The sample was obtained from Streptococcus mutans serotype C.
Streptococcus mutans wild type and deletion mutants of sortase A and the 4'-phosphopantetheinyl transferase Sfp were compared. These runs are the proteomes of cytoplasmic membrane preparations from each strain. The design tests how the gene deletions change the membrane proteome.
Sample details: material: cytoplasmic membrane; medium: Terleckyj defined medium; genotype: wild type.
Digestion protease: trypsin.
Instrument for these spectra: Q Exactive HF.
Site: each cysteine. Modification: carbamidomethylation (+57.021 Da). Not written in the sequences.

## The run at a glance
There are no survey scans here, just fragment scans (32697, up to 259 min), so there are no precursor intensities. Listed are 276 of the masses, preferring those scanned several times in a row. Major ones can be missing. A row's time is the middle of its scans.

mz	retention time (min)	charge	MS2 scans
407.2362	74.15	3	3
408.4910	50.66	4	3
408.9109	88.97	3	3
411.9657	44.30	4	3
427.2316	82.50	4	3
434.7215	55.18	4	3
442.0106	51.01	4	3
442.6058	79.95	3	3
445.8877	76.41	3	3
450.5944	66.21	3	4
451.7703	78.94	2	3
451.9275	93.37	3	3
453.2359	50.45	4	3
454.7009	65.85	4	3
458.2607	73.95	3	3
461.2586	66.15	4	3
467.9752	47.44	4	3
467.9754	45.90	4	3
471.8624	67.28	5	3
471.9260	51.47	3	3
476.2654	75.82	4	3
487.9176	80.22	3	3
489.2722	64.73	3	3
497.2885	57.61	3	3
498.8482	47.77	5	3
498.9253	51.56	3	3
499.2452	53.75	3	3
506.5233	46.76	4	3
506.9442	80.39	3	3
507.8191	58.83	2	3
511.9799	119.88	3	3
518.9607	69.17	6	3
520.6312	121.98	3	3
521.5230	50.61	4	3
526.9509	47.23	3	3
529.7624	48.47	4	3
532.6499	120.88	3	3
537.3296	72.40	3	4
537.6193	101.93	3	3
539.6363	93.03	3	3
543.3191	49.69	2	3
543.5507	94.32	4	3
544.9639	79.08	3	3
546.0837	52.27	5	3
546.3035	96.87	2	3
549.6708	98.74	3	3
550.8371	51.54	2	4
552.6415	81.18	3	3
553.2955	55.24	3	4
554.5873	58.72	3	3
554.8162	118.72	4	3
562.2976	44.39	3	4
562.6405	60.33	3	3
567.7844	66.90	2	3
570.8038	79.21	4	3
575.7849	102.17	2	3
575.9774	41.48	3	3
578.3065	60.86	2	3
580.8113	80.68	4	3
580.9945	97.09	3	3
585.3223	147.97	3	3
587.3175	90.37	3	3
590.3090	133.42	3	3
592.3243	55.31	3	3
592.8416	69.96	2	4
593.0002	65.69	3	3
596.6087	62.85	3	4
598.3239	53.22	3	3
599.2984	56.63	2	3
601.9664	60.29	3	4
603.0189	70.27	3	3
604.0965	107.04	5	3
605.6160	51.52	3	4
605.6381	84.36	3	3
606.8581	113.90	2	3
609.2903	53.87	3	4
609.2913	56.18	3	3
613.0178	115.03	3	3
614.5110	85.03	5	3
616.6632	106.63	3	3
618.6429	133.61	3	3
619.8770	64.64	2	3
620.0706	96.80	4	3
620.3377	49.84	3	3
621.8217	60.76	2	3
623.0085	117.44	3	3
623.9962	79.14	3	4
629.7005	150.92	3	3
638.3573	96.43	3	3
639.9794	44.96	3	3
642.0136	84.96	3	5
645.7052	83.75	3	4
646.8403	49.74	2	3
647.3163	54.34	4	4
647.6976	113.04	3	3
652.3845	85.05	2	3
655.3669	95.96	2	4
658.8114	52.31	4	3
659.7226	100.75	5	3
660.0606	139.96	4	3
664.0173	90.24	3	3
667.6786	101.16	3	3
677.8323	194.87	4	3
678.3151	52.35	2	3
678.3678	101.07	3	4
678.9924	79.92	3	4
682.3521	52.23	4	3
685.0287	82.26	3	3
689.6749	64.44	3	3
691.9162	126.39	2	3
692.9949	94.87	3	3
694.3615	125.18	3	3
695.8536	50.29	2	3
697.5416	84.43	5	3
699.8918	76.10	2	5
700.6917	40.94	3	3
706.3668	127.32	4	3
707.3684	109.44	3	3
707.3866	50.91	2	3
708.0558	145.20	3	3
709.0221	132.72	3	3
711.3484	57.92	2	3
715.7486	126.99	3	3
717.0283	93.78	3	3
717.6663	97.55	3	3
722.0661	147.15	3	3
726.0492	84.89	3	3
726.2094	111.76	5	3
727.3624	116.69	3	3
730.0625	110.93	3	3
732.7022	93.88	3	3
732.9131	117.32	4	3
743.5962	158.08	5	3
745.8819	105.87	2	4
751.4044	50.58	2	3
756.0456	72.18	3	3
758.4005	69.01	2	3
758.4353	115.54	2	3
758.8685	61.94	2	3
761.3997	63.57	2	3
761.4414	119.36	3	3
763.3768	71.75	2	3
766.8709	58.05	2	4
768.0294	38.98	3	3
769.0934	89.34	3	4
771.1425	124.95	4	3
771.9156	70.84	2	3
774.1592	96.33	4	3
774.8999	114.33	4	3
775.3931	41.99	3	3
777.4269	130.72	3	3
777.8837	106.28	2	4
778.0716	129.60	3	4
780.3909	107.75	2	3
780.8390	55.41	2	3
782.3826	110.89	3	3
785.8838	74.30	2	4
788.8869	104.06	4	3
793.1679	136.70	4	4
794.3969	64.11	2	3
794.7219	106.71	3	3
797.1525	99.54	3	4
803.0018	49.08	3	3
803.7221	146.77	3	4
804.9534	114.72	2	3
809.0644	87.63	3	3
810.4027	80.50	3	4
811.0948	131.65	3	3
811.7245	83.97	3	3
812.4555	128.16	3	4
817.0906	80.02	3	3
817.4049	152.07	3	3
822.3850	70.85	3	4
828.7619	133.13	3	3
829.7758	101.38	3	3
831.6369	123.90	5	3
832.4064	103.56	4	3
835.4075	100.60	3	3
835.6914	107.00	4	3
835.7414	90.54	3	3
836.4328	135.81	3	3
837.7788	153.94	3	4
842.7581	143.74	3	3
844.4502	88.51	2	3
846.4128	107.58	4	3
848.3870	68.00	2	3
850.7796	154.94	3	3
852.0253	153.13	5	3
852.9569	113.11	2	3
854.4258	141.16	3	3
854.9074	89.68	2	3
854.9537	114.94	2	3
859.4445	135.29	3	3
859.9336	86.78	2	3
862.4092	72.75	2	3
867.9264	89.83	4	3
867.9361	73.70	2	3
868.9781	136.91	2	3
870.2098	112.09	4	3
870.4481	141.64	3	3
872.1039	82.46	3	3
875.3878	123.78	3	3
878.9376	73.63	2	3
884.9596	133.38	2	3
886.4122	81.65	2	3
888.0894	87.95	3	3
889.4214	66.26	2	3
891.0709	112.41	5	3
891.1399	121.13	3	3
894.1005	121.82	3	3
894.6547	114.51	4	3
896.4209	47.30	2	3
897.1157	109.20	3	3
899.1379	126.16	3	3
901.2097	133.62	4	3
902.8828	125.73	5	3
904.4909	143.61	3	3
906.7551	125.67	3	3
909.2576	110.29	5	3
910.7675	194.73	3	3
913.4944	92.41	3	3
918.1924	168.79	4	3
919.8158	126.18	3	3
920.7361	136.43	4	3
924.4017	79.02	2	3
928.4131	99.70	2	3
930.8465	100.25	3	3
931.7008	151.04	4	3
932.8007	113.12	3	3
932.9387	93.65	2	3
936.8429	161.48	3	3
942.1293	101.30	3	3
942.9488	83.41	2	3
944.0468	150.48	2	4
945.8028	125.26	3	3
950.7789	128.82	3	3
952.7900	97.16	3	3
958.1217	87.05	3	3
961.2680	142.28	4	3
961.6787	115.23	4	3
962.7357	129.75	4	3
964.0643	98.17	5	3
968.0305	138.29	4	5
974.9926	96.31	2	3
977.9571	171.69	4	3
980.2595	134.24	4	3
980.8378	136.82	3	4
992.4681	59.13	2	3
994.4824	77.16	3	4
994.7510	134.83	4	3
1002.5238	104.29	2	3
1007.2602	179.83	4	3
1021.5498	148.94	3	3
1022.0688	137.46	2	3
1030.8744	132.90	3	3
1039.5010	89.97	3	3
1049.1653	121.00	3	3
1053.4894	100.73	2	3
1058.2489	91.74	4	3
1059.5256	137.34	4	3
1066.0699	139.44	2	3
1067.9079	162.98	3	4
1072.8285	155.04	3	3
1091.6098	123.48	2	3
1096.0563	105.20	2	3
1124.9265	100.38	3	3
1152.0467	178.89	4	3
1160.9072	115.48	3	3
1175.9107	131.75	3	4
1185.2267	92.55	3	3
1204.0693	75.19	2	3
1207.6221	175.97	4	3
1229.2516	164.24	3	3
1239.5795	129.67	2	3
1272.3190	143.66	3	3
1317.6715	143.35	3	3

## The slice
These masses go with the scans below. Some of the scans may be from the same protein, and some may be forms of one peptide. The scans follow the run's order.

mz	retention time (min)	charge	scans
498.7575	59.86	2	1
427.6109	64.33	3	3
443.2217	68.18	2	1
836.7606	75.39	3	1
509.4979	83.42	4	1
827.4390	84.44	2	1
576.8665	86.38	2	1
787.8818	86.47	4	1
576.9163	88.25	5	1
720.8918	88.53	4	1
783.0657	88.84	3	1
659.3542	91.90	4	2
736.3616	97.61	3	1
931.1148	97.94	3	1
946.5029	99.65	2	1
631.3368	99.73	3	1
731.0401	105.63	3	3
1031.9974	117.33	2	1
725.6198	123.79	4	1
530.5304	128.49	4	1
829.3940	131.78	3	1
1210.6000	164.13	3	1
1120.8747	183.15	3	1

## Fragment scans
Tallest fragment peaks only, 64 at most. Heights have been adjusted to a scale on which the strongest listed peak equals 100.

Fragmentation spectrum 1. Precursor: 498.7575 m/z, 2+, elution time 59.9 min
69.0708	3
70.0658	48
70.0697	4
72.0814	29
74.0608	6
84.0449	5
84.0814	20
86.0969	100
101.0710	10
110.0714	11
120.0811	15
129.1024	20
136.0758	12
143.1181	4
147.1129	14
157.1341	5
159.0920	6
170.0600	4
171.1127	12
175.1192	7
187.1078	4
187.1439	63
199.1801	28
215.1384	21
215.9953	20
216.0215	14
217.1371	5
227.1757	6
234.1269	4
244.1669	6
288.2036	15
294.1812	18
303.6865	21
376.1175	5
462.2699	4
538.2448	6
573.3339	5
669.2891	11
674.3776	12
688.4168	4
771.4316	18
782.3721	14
Possible sequences:
1) TLIMEDFK [99%]
Fragment assignments: [(74.0608, "a1"), (84.0449, "immonium E-H2O"), (84.0814, "immonium K-NH3"), (86.0969, "immonium L/I"), (120.0811, "immonium F"), (129.1024, "y1-H2O"), (147.1129, "y1"), (187.1439, "a2"), (199.1801, "internal LI-CO"), (215.1384, "b2"), (227.1757, "internal LI"), (294.1812, "y2"), (376.1175, "internal MED"), (538.2448, "y4"), (669.2891, "y5"), (782.3721, "y6")]

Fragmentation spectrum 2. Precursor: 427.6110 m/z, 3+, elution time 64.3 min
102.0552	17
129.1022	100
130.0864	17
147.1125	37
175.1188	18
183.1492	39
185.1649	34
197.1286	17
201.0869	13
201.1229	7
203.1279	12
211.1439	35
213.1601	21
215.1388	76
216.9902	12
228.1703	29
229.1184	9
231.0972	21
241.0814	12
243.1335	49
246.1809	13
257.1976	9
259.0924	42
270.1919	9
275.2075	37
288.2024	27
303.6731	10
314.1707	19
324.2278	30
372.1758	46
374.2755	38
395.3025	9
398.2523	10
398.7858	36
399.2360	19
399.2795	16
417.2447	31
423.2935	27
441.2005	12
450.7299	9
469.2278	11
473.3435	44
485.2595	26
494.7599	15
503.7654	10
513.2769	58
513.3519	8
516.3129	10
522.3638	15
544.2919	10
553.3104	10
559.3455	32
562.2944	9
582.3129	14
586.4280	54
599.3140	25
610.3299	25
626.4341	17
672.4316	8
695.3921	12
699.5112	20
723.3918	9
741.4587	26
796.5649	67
Possible sequences:
1) IEELPLLVVKK [99%]
Fragment assignments: [(102.0552, "immonium E"), (129.1022, "y1-H2O"), (130.0864, "y1-NH3"), (147.1125, "y1"), (215.1388, "a2"), (243.1335, "b2"), (257.1976, "y2-H2O"), (275.2075, "y2"), (324.2278, "internal LPL"), (372.1758, "b3"), (374.2755, "y3"), (398.7858, "y7(2+)"), (423.2935, "internal PLLV"), (469.2278, "internal EELP"), (473.3435, "y4"), (485.2595, "b4"), (522.3638, "internal PLLVV"), (559.3455, "b10-NH3(2+)"), (582.3129, "b5"), (586.4280, "y5"), (695.3921, "b6"), (699.5112, "y6"), (796.5649, "y7")]

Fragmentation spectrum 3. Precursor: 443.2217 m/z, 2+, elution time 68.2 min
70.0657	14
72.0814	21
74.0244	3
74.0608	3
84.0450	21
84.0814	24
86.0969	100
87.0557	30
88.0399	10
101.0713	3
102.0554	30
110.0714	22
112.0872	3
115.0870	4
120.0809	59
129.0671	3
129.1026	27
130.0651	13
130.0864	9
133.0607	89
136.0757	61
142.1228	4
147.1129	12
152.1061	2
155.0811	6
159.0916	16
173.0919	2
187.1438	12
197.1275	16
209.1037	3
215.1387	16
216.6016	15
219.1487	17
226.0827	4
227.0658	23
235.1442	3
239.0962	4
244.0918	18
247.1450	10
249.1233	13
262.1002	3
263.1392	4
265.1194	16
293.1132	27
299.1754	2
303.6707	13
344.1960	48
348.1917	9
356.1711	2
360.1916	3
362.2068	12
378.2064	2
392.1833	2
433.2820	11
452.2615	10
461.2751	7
Possible sequences:
1) LTFVYEN [90%]
Fragment assignments: [(72.0814, "immonium V"), (74.0608, "immonium T"), (84.0450, "immonium E-H2O"), (86.0969, "immonium L/I"), (87.0557, "immonium N"), (102.0554, "immonium E"), (120.0809, "immonium F"), (133.0607, "y1"), (136.0757, "immonium Y"), (187.1438, "a2"), (197.1275, "b2-H2O"), (215.1387, "b2"), (219.1487, "internal FV-CO"), (235.1442, "internal VY-CO"), (244.0918, "y2-H2O"), (247.1450, "internal FV"), (249.1233, "internal TF"), (262.1002, "y2"), (263.1392, "internal VY"), (265.1194, "internal YE-CO"), (293.1132, "internal YE"), (344.1960, "b3-H2O"), (348.1917, "internal TFV"), (362.2068, "b3"), (392.1833, "internal VYE"), (433.2820, "a4"), (461.2751, "b4")]

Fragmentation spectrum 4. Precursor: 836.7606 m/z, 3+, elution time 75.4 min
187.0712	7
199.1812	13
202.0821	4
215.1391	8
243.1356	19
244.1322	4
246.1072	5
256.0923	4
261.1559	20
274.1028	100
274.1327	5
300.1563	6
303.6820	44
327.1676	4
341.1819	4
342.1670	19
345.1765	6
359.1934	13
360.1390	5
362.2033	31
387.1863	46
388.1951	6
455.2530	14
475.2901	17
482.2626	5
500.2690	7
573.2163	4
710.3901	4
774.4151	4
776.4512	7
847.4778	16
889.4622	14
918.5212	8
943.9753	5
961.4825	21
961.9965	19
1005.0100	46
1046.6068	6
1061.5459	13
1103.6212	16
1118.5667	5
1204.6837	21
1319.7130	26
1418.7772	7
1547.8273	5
Possible sequences:
1) SGELLSGSTEEVDTGKAATSLLTNK [99%]
Fragment assignments: [(187.0712, "internal GE"), (215.1391, "internal LT"), (243.1356, "internal EL"), (244.1322, "y2-NH3"), (246.1072, "a3"), (256.0923, "b3-H2O"), (261.1559, "y2"), (274.1028, "b3"), (300.1563, "internal GEL"), (345.1765, "y3-NH3"), (359.1934, "a4"), (360.1390, "internal TEE"), (362.2033, "y3"), (387.1863, "b4"), (475.2901, "y4"), (482.2626, "b5-H2O"), (500.2690, "b5"), (774.4151, "y15(2+)"), (776.4512, "y7"), (847.4778, "y8"), (889.4622, "y17(2+)"), (918.5212, "y9"), (961.4825, "y19(2+)"), (1005.0100, "y20(2+)"), (1046.6068, "y10"), (1061.5459, "y21(2+)"), (1103.6212, "y11"), (1204.6837, "y12"), (1319.7130, "y13"), (1418.7772, "y14"), (1547.8273, "y15")]

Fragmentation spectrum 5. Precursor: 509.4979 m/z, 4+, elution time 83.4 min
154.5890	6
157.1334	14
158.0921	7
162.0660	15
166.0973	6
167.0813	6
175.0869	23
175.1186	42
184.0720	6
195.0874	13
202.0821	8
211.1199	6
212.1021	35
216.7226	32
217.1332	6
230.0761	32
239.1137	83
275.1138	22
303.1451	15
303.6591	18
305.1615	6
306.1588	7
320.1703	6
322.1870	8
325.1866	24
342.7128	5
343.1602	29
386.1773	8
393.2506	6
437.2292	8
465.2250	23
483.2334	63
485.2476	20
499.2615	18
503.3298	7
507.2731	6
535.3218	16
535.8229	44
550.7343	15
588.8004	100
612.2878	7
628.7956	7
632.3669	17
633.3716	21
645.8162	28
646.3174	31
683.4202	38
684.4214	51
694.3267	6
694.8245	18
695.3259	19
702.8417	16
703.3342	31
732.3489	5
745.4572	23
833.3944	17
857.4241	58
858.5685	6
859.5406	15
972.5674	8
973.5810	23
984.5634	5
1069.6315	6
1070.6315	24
Possible sequences: no reliable match

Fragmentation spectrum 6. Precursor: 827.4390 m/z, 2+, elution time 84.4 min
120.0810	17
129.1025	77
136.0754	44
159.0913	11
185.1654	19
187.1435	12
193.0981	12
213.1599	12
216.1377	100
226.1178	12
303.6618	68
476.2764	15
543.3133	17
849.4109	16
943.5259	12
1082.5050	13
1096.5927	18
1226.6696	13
Possible sequences:
1) KSTNRQLLQYM[+15.9949]QK [30%]
Fragment assignments: [(129.1025, "y1-H2O"), (136.0754, "immonium Y"), (216.1377, "b2")]

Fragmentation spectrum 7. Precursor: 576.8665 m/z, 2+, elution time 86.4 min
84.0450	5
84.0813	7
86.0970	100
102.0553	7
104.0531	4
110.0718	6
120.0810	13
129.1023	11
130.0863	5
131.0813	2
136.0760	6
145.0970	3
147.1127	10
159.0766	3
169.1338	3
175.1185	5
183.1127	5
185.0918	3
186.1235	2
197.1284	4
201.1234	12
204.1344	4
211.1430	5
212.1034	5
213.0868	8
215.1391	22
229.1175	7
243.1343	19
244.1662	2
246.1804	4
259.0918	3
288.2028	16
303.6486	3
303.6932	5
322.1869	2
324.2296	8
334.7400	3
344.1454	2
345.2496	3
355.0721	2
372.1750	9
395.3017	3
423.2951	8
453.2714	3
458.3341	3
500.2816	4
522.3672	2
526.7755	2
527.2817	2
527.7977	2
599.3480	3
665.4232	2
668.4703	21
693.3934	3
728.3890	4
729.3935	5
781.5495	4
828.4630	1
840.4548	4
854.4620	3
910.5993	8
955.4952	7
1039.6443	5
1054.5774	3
Against scan 2, the neutral mass is about 128.09 Da lighter. Shared peaks include that scan's b2, b3 and y1. Moved by the same mass, divided by the ion's charge: scan 2's y3 to 246.1804 (y2 here), y4 to 345.2496 (y3 here), y5 to 458.3341 (y4 here), y7 to 668.4703 (y6 here), y7(2+) to 334.7400 (y6(2+) here).
Possible sequences:
1) IEELPLLVVK [99%]
Fragment assignments: [(84.0450, "immonium E-H2O"), (84.0813, "immonium K-NH3"), (86.0970, "immonium L/I"), (102.0553, "immonium E"), (129.1023, "y1-H2O"), (130.0863, "y1-NH3"), (147.1127, "y1"), (211.1430, "internal LP"), (215.1391, "a2"), (243.1343, "b2"), (246.1804, "y2"), (259.0918, "internal EE"), (324.2296, "internal LPL"), (334.7400, "y6(2+)"), (345.2496, "y3"), (372.1750, "b3"), (423.2951, "internal PLLV"), (453.2714, "internal ELPL"), (458.3341, "y4"), (522.3672, "internal PLLVV"), (668.4703, "y6"), (781.5495, "y7"), (910.5993, "y8"), (1039.6443, "y9")]

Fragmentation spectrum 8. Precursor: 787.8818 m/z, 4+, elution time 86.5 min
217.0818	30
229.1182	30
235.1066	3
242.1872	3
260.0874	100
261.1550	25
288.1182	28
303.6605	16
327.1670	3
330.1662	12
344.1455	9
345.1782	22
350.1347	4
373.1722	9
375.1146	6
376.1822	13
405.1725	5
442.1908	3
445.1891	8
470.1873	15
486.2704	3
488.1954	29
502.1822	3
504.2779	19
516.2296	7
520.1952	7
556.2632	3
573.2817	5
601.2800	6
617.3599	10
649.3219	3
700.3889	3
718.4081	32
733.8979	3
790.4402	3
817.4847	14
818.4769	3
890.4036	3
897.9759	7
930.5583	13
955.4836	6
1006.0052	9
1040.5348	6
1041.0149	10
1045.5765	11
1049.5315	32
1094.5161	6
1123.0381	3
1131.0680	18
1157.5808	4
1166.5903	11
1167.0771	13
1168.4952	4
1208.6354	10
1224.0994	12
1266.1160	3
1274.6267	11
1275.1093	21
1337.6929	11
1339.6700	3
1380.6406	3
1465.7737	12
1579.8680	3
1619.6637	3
Possible sequences:
1) SGDIDITDAYSTDSEIKEYDLVTLKDNK [99%]
Fragment assignments: [(217.0818, "internal TD"), (229.1182, "internal DI"), (235.1066, "internal AY"), (242.1872, "internal IK"), (260.0874, "b3"), (261.1550, "y2"), (288.1182, "internal TDA"), (330.1662, "internal DIT"), (344.1455, "internal DID"), (345.1782, "a4"), (350.1347, "internal DAY"), (373.1722, "b4"), (376.1822, "y3"), (445.1891, "internal DITD"), (470.1873, "b5-H2O"), (486.2704, "y4-H2O"), (488.1954, "b5"), (504.2779, "y4"), (601.2800, "b6"), (617.3599, "y5"), (700.3889, "y6-H2O"), (718.4081, "y6"), (817.4847, "y7"), (897.9759, "y15(2+)"), (930.5583, "y8"), (955.4836, "y16(2+)"), (1006.0052, "y17(2+)"), (1040.5348, "y18-H2O(2+)"), (1041.0149, "y18-NH3(2+)"), (1045.5765, "y9"), (1049.5315, "y18(2+)"), (1131.0680, "y19(2+)"), (1157.5808, "y20-H2O(2+)"), (1166.5903, "y20(2+)"), (1208.6354, "y10"), (1224.0994, "y21(2+)"), (1266.1160, "y22-NH3(2+)"), (1274.6267, "y22(2+)"), (1337.6929, "y11"), (1465.7737, "y12")]

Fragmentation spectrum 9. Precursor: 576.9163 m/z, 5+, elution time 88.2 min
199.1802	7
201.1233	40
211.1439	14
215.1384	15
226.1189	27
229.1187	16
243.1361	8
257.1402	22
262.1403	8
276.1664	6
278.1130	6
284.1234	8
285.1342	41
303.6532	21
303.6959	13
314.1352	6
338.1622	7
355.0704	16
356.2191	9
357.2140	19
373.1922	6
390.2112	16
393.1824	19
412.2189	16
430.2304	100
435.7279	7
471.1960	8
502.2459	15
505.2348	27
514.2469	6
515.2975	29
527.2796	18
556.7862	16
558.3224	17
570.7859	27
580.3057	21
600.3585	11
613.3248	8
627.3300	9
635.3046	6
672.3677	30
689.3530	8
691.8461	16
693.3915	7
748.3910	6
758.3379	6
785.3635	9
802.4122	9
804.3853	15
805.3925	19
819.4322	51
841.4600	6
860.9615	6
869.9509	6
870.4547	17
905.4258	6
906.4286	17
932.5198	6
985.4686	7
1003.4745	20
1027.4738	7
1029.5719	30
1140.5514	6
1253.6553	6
Possible sequences:
1) HFADKADIELLEIKDIPIFNKPADK [99%]
Fragment assignments: [(201.1233, "internal DI-CO"), (211.1439, "internal IP"), (215.1384, "internal IE-CO"), (229.1187, "internal DI"), (243.1361, "internal IE"), (257.1402, "a2"), (262.1403, "y2"), (284.1234, "internal PAD"), (285.1342, "b2"), (338.1622, "b3-H2O"), (356.2191, "internal IEL"), (357.2140, "internal IKD"), (390.2112, "internal FNK"), (393.1824, "b7(2+)"), (412.2189, "y4-H2O"), (430.2304, "y4"), (471.1960, "b4"), (505.2348, "b9-H2O(2+)"), (514.2469, "b9(2+)"), (515.2975, "y9(2+)"), (558.3224, "y5"), (570.7859, "b10(2+)"), (580.3057, "b15(3+)"), (627.3300, "b11(2+)"), (672.3677, "y6"), (691.8461, "b12(2+)"), (693.3915, "y12(2+)"), (748.3910, "b13(2+)"), (785.3635, "b7"), (802.4122, "y7-NH3"), (819.4322, "y7"), (860.9615, "b15-H2O(2+)"), (869.9509, "b15(2+)"), (932.5198, "y8"), (1027.4738, "b9"), (1029.5719, "y9"), (1140.5514, "b10"), (1253.6553, "b11")]

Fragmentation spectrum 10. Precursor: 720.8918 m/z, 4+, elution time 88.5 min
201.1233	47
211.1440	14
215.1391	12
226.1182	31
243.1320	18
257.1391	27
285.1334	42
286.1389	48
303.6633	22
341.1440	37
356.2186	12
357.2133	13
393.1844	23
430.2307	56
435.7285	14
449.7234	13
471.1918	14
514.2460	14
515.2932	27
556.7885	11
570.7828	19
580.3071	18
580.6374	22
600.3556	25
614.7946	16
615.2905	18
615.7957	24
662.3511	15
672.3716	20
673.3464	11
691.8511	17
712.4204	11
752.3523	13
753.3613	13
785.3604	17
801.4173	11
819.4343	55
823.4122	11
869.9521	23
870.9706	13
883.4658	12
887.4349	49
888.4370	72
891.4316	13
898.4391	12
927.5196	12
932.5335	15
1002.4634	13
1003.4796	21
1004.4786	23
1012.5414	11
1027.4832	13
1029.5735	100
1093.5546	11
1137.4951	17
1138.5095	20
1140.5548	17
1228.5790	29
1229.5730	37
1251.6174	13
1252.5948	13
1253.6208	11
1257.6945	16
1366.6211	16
The same neutral mass as scan 9, in a different charge state and at about the same time. Recurring here: that scan's b15(2+), b15(3+), y4, y6, y7, y8, y9 and y9(2+).
Possible sequences:
1) HFADKADIELLEIKDIPIFNKPADK [99%]
Fragment assignments: [(211.1440, "internal IP"), (215.1391, "internal IE-CO"), (243.1320, "internal IE"), (257.1391, "a2"), (285.1334, "b2"), (356.2186, "internal IEL"), (357.2133, "internal IKD"), (393.1844, "b7(2+)"), (430.2307, "y4"), (449.7234, "b8(2+)"), (471.1918, "b4"), (514.2460, "b9(2+)"), (515.2932, "y9(2+)"), (570.7828, "b10(2+)"), (580.3071, "b15(3+)"), (580.6374, "b15(3+) iso1"), (672.3716, "y6"), (691.8511, "b12(2+)"), (785.3604, "b7"), (801.4173, "y7-H2O"), (819.4343, "y7"), (869.9521, "b15(2+)"), (898.4391, "b8"), (932.5335, "y8"), (1012.5414, "y9-NH3"), (1027.4832, "b9"), (1029.5735, "y9"), (1140.5548, "b10"), (1257.6945, "y11")]

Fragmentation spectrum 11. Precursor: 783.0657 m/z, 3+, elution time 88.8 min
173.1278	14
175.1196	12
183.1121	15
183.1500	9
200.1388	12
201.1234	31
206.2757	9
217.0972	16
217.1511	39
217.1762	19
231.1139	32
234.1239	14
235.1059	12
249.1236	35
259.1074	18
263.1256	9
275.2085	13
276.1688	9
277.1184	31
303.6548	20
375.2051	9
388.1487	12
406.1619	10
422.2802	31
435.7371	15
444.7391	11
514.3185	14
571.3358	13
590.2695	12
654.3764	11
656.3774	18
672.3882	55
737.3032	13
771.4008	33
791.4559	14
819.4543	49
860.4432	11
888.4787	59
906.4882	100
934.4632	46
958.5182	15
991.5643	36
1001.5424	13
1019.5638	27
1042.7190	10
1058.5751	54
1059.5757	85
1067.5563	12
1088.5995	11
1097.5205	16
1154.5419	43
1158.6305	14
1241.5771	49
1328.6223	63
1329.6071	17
Possible sequences:
1) RIMLGTFSLSSGYYDAYFKK [99%]
Fragment assignments: [(201.1234, "b3(2+)"), (217.0972, "internal FS-H2O"), (231.1139, "internal TF-H2O"), (235.1059, "internal FS"), (249.1236, "internal TF"), (275.2085, "y2"), (276.1688, "internal FK"), (422.2802, "y3"), (444.7391, "b8-H2O(2+)"), (514.3185, "b4"), (571.3358, "b5"), (654.3764, "b6-H2O"), (656.3774, "y5"), (672.3882, "b6"), (771.4008, "y6"), (791.4559, "a7"), (819.4543, "b7"), (888.4787, "b8-H2O"), (906.4882, "b8"), (934.4632, "y7"), (1001.5424, "b9-H2O"), (1019.5638, "b9"), (1088.5995, "b10-H2O"), (1097.5205, "y8"), (1154.5419, "y9"), (1241.5771, "y10"), (1328.6223, "y11")]

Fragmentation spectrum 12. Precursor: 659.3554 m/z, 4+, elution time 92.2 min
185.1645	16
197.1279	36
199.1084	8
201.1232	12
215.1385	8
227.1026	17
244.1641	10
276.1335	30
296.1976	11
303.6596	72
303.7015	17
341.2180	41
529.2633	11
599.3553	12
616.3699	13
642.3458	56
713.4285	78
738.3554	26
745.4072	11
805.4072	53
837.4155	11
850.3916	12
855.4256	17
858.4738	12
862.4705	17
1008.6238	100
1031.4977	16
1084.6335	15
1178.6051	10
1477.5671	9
Possible sequences:
1) KGDIDIYPEFTGTITSSLLKNPPK [90%]
Fragment assignments: [(199.1084, "b4-NH3(2+)"), (244.1641, "y2"), (341.2180, "y3"), (529.2633, "b5"), (599.3553, "y11(2+)"), (642.3458, "b6"), (805.4072, "b7"), (858.4738, "y16-NH3(2+)"), (1031.4977, "b9"), (1084.6335, "y10")]

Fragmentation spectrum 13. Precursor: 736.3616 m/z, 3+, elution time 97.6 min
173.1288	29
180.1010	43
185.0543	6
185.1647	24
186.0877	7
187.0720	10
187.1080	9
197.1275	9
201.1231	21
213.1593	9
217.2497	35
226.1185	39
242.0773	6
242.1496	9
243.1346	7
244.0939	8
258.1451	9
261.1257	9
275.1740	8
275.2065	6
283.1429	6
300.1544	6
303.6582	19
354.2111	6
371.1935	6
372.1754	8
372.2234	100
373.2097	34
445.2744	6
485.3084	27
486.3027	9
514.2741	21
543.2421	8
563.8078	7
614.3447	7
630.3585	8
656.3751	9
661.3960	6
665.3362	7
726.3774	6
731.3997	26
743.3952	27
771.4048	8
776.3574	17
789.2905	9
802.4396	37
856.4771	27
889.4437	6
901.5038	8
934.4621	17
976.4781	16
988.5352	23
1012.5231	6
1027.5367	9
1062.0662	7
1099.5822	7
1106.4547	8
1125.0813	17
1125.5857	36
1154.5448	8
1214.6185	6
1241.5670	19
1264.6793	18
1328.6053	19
Relative to scan 11, the neutral mass is about 140.11 Da lighter. The peaks in common include that scan's y2, y5, y6, y7, y9, y10 and y11.
Possible sequences:
1) IM[+15.9949]LGTFSLSSGYYDAYFKK [90%]
Fragment assignments: [(197.1275, "b2-CH4SO"), (261.1257, "b2"), (275.2065, "y2"), (656.3751, "y5"), (771.4048, "y6"), (934.4621, "y7"), (1154.5448, "y9"), (1241.5670, "y10"), (1328.6053, "y11")]

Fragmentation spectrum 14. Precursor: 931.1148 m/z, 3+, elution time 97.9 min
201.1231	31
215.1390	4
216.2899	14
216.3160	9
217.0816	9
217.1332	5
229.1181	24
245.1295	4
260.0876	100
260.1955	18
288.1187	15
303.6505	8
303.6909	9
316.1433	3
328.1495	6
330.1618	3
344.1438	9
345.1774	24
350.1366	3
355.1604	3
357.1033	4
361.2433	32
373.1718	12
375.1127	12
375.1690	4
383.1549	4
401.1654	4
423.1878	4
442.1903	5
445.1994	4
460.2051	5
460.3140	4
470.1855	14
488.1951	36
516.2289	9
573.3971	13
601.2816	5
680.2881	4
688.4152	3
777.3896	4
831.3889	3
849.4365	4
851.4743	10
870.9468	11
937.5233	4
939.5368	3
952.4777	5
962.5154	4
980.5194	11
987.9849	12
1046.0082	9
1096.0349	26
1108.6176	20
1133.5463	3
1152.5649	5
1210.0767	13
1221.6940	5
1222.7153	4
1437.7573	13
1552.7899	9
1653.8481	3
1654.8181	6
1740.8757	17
Compared with scan 8, the neutral mass is about 357.18 Da lighter. Recurring here: scan 8's b3, b4, b5 and b6. Moved by the same mass: that scan's y7 to 460.3140 (y4 here), y8 to 573.3971 (y5 here), y9 to 688.4152 (y6 here), y10 to 851.4743 (y7 here), y11 to 980.5194 (y8 here).
Possible sequences:
1) SGDIDITDAYSTDSEIKEYDLVTLK [99%]
Fragment assignments: [(201.1231, "internal VT"), (215.1390, "internal IT"), (217.0816, "internal TD"), (229.1181, "internal DI"), (260.0876, "b3"), (260.1955, "y2"), (288.1187, "internal TDA"), (330.1618, "internal DIT"), (344.1438, "internal DID"), (345.1774, "a4"), (355.1604, "b4-H2O"), (361.2433, "y3"), (373.1718, "b4"), (401.1654, "internal GDID"), (423.1878, "internal AYST"), (460.3140, "y4"), (470.1855, "b5-H2O"), (488.1951, "b5"), (573.3971, "y5"), (601.2816, "b6"), (688.4152, "y6"), (851.4743, "y7"), (870.9468, "y15(2+)"), (952.4777, "y16(2+)"), (962.5154, "y8-H2O"), (980.5194, "y8"), (987.9849, "y17(2+)"), (1096.0349, "y19(2+)"), (1108.6176, "y9"), (1152.5649, "y20(2+)"), (1210.0767, "y21(2+)"), (1221.6940, "y10"), (1437.7573, "y12"), (1552.7899, "y13"), (1653.8481, "y14"), (1740.8757, "y15")]

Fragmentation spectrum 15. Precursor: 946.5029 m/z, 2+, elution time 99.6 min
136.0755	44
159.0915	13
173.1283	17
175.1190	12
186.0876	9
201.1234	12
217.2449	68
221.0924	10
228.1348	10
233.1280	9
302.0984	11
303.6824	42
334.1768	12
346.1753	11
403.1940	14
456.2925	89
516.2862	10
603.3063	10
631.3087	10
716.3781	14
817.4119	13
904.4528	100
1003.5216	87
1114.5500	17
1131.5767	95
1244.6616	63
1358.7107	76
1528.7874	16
Possible sequences:
1) SLYGLNLQVSTMEPALR [99%]
Fragment assignments: [(136.0755, "immonium Y"), (173.1283, "a2"), (175.1190, "y1"), (201.1234, "b2"), (221.0924, "internal YG"), (228.1348, "internal LN"), (334.1768, "internal LYG"), (346.1753, "b3-H2O"), (403.1940, "b4-H2O"), (456.2925, "y4"), (516.2862, "b5-H2O"), (631.3087, "b6-NH3"), (716.3781, "y6"), (817.4119, "y7"), (904.4528, "y8"), (1003.5216, "y9"), (1114.5500, "y10-NH3"), (1131.5767, "y10"), (1244.6616, "y11"), (1358.7107, "y12"), (1528.7874, "y14")]

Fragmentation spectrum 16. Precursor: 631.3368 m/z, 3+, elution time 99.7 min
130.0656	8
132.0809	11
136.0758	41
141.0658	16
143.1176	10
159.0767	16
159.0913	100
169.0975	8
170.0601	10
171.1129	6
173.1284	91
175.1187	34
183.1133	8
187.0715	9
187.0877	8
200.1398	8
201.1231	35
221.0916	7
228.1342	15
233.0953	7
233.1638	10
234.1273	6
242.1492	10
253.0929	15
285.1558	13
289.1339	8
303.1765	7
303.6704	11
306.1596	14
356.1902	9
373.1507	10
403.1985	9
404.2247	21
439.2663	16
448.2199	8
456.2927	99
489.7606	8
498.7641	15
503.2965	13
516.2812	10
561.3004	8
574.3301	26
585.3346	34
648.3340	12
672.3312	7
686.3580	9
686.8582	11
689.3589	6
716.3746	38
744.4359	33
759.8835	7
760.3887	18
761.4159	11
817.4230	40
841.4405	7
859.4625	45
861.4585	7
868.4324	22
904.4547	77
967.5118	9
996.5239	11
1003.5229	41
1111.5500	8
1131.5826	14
Same neutral mass as scan 15, in a different charge state and at about the same time. Recurring here: that scan's b2, y1, y4, y6, y7, y8, y9 and y10.
Possible sequences:
1) SLYGLNLQVSTMEPALR [99%]
Fragment assignments: [(136.0758, "immonium Y"), (143.1176, "internal GL-CO"), (169.0975, "internal PA"), (171.1129, "internal GL"), (173.1284, "a2"), (175.1187, "y1"), (183.1133, "b2-H2O"), (200.1398, "internal LN-CO"), (201.1231, "b2"), (221.0916, "internal YG"), (228.1342, "internal LN"), (233.0953, "internal TM"), (242.1492, "internal LQ"), (285.1558, "internal GLN"), (356.1902, "internal NLQ"), (403.1985, "b4-H2O"), (439.2663, "y4-NH3"), (448.2199, "internal YGLN"), (456.2927, "y4"), (516.2812, "b5-H2O"), (585.3346, "y5"), (648.3340, "b6"), (716.3746, "y6"), (761.4159, "b7"), (817.4230, "y7"), (904.4547, "y8"), (1003.5229, "y9"), (1131.5826, "y10")]

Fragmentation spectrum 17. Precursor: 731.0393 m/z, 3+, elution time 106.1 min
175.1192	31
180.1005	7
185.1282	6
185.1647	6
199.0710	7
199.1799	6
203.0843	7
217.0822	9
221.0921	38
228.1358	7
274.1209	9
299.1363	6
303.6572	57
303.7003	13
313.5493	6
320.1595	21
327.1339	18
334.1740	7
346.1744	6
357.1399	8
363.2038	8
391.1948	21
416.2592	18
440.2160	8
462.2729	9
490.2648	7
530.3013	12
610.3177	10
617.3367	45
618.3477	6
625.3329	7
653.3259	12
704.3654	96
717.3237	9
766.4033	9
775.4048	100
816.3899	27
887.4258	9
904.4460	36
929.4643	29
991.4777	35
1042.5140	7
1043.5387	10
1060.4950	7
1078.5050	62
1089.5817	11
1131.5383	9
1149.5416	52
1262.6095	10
Possible sequences:
1) YGVAVYYIIASSEASSNLQR [99%]
Fragment assignments: [(175.1192, "y1"), (185.1282, "internal IA"), (199.0710, "internal SE-H2O"), (203.0843, "b2-H2O"), (217.0822, "internal SE"), (221.0921, "b2"), (299.1363, "internal YY-CO"), (320.1595, "b3"), (327.1339, "internal YY"), (334.1740, "internal AVY"), (363.2038, "a4"), (391.1948, "b4"), (416.2592, "y3"), (440.2160, "internal YYI"), (462.2729, "a5"), (490.2648, "b5"), (530.3013, "y4"), (617.3367, "y5"), (625.3329, "a6"), (653.3259, "b6"), (704.3654, "y6"), (775.4048, "y7"), (816.3899, "b7"), (887.4258, "y8-NH3"), (904.4460, "y8"), (929.4643, "b8"), (991.4777, "y9"), (1060.4950, "y10-H2O"), (1078.5050, "y10"), (1131.5383, "y11-H2O"), (1149.5416, "y11"), (1262.6095, "y12")]

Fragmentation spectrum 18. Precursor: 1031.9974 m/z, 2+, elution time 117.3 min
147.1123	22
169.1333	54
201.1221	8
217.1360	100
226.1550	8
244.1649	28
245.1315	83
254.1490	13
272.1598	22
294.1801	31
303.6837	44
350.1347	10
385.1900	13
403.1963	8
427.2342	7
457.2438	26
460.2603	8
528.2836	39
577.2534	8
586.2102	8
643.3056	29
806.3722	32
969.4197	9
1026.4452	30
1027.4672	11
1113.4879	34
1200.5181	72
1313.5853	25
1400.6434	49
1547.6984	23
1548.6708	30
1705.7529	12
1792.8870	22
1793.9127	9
Possible sequences:
1) IMLGTFSLSSGYYDAYFK [99%]
Fragment assignments: [(147.1123, "y1"), (201.1221, "internal SL"), (217.1360, "a2"), (245.1315, "b2"), (254.1490, "internal LGT-H2O"), (272.1598, "internal LGT"), (294.1801, "y2"), (350.1347, "internal YDA"), (403.1963, "internal MLGT"), (457.2438, "y3"), (528.2836, "y4"), (643.3056, "y5"), (806.3722, "y6"), (969.4197, "y7"), (1026.4452, "y8"), (1113.4879, "y9"), (1200.5181, "y10"), (1313.5853, "y11"), (1400.6434, "y12"), (1547.6984, "y13"), (1705.7529, "y15")]

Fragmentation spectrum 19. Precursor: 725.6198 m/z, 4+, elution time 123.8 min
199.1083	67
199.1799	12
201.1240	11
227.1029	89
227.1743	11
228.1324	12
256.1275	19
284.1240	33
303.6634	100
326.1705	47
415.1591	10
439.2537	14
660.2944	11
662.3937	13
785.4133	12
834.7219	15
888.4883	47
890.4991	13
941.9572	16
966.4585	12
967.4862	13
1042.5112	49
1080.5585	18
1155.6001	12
Possible sequences:
1) MGPEPEVLINMYKELIEQDSHLSVK [90%]
Fragment assignments: [(415.1591, "b4"), (785.4133, "y7"), (967.4862, "y16(2+)"), (1042.5112, "y9"), (1155.6001, "y10")]

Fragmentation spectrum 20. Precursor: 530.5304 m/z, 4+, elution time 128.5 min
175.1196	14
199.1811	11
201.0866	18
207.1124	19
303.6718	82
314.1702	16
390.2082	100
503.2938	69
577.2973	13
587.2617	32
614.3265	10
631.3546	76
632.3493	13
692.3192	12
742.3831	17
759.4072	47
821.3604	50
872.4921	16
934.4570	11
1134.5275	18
Possible sequences:
1) SFKDVDEIEALLQQITNR [99%]
Fragment assignments: [(175.1196, "y1"), (201.0866, "internal EA"), (207.1124, "a2"), (314.1702, "internal IEA"), (390.2082, "y3"), (503.2938, "y4"), (577.2973, "b5"), (614.3265, "y5-NH3"), (631.3546, "y5"), (692.3192, "b6"), (742.3831, "y6-NH3"), (759.4072, "y6"), (821.3604, "b7"), (872.4921, "y7"), (934.4570, "b8"), (1134.5275, "b10")]

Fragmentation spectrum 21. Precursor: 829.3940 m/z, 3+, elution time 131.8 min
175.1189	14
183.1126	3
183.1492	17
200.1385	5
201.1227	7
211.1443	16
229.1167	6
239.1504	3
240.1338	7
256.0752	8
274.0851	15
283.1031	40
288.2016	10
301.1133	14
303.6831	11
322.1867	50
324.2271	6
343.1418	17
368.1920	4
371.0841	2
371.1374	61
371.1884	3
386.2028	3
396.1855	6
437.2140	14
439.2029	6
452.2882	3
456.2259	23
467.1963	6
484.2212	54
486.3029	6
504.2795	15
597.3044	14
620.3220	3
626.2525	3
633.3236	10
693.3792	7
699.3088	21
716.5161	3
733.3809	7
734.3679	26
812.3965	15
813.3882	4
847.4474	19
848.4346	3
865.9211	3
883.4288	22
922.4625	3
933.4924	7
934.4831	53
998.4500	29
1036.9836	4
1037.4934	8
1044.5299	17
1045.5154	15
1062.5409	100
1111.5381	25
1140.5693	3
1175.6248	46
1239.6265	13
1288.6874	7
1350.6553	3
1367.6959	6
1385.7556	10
Possible sequences:
1) EGNLNDLDTFQKLDAIFDDFR [90%]
Fragment assignments: [(175.1189, "y1"), (283.1031, "b3-H2O"), (301.1133, "b3"), (322.1867, "y2"), (396.1855, "b4-H2O"), (437.2140, "y3"), (620.3220, "y10(2+)"), (699.3088, "y5"), (812.3965, "y6"), (865.9211, "y14(2+)"), (883.4288, "y7"), (922.4625, "y15(2+)"), (998.4500, "y8"), (1111.5381, "y9"), (1239.6265, "y10"), (1350.6553, "y11-NH3"), (1367.6959, "y11")]

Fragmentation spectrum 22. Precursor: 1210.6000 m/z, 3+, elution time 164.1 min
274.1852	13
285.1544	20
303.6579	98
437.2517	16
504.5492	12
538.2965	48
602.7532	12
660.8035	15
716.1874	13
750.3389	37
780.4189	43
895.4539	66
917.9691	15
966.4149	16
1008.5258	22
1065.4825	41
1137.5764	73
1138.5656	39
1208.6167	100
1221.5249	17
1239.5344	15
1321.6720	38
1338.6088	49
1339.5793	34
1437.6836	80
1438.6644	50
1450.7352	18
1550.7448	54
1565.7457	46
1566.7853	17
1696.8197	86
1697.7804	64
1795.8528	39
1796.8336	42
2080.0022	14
Possible sequences:
1) IRSDYDSEVSSVVIGNLVMDELAELDEITYVR [99%]
Fragment assignments: [(274.1852, "y2"), (285.1544, "internal IGN"), (437.2517, "y3"), (538.2965, "y4"), (660.8035, "b12-H2O(2+)"), (750.3389, "b6"), (780.4189, "y6"), (895.4539, "y7"), (917.9691, "b17(2+)"), (966.4149, "b8"), (1008.5258, "y8"), (1065.4825, "b9"), (1137.5764, "y9"), (1208.6167, "y10"), (1221.5249, "b11-H2O"), (1239.5344, "b11"), (1338.6088, "b12"), (1437.6836, "b13"), (1450.7352, "y12"), (1550.7448, "b14"), (1565.7457, "y13"), (1696.8197, "y14"), (1795.8528, "y15"), (2080.0022, "y18")]

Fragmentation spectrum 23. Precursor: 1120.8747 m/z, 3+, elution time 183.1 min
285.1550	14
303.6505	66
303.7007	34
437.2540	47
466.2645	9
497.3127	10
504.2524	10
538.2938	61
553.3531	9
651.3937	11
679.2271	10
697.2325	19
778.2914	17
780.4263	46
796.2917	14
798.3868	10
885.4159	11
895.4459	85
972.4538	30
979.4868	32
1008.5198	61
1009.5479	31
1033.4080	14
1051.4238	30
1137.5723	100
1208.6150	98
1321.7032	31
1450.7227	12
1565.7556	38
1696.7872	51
Compared with scan 22, this peptide measures about 269.18 Da lighter. Shared peaks include that scan's y4, y6, y7, y8, y9, y10, y12 and y14. Shifted by that mass: that scan's b8 to 697.2325 (b6 here), b9 to 796.2917 (b7 here).
Possible sequences:
1) SDYDSEVSSVVIGNLVMDELAELDEITYVR [90%]
Fragment assignments: [(285.1550, "internal IGN"), (437.2540, "y3"), (538.2938, "y4"), (651.3937, "y5"), (679.2271, "b6-H2O"), (697.2325, "b6"), (778.2914, "b7-H2O"), (780.4263, "y6"), (796.2917, "b7"), (895.4459, "y7"), (1008.5198, "y8"), (1051.4238, "b10-H2O"), (1137.5723, "y9"), (1208.6150, "y10"), (1321.7032, "y11"), (1450.7227, "y12"), (1565.7556, "b15"), (1696.7872, "y14")]

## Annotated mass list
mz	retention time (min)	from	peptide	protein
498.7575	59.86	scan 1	TLIMEDFK	gatA
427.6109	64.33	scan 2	IEELPLLVVKK	nrdR
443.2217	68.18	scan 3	LTFVYEN	DUF4230 domain-containing protein (A0AAX1K285)
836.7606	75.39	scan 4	SGELLSGSTEEVDTGKAATSLLTNK	DUF4230 domain-containing protein (A0AAX1K285)
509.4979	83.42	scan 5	not assigned	-
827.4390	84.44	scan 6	KSTNRQLLQYM[+15.9949]QK (only a guess)	NAD(P)H-dependent oxidoreductase (A0AAX1K3X4), if the peptide is right
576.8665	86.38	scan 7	IEELPLLVVK	nrdR
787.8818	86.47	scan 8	SGDIDITDAYSTDSEIKEYDLVTLKDNK	opuBc
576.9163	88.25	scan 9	HFADKADIELLEIKDIPIFNKPADK	NAD(P)H-dependent oxidoreductase (A0AAX1K3X4)
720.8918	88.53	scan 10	HFADKADIELLEIKDIPIFNKPADK	NAD(P)H-dependent oxidoreductase (A0AAX1K3X4)
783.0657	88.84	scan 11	RIMLGTFSLSSGYYDAYFKK	gatA
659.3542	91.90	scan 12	KGDIDIYPEFTGTITSSLLKNPPK	opuBc
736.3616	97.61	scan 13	IM[+15.9949]LGTFSLSSGYYDAYFKK	gatA
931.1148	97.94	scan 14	SGDIDITDAYSTDSEIKEYDLVTLK	opuBc
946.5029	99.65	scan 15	SLYGLNLQVSTMEPALR	opuBc
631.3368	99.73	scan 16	SLYGLNLQVSTMEPALR	opuBc
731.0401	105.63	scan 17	YGVAVYYIIASSEASSNLQR	gatA
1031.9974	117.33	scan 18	IMLGTFSLSSGYYDAYFK	gatA
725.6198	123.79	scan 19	MGPEPEVLINMYKELIEQDSHLSVK	opuBc
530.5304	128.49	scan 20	SFKDVDEIEALLQQITNR	nrdR
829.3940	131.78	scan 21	EGNLNDLDTFQKLDAIFDDFR	NAD(P)H-dependent oxidoreductase (A0AAX1K3X4)
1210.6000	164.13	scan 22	IRSDYDSEVSSVVIGNLVMDELAELDEITYVR	nrdR
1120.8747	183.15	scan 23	SDYDSEVSSVVIGNLVMDELAELDEITYVR	nrdR

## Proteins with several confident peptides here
- Scans 1, 11, 13, 17 and 18: 5 peptides of Glutamyl-tRNA(Gln) amidotransferase subunit A (gatA, Q8DSG5). These scans cover residues 302-321, 356-375 and 381-388 of its 488 residues.
- Scans 2, 7, 20, 22 and 23: 5 peptides of Transcriptional repressor NrdR (nrdR, Q8DS88). These scans cover residues 44-54, 95-126 and 133-150 of its 163 residues.
- Scans 3 and 4: 2 peptides of DUF4230 domain-containing protein (IGS65_009365, A0AAX1K285). These scans cover residues 141-165 and 199-205 of its 205 residues.
- Scans 8, 12, 14, 15, 16 and 19: 5 peptides of Choline ABC transporter, osmoprotectant binding protein (opuBc, Q8DU55). These scans cover residues 244-268, 285-308, 389-405 and 411-438 of its 506 residues.
- Scans 9, 10 and 21: 2 peptides of NAD(P)H-dependent oxidoreductase (IGS65_002800, A0AAX1K3X4). These scans cover residues 26-50 and 152-172 of its 200 residues. Scan 6 may belong here too.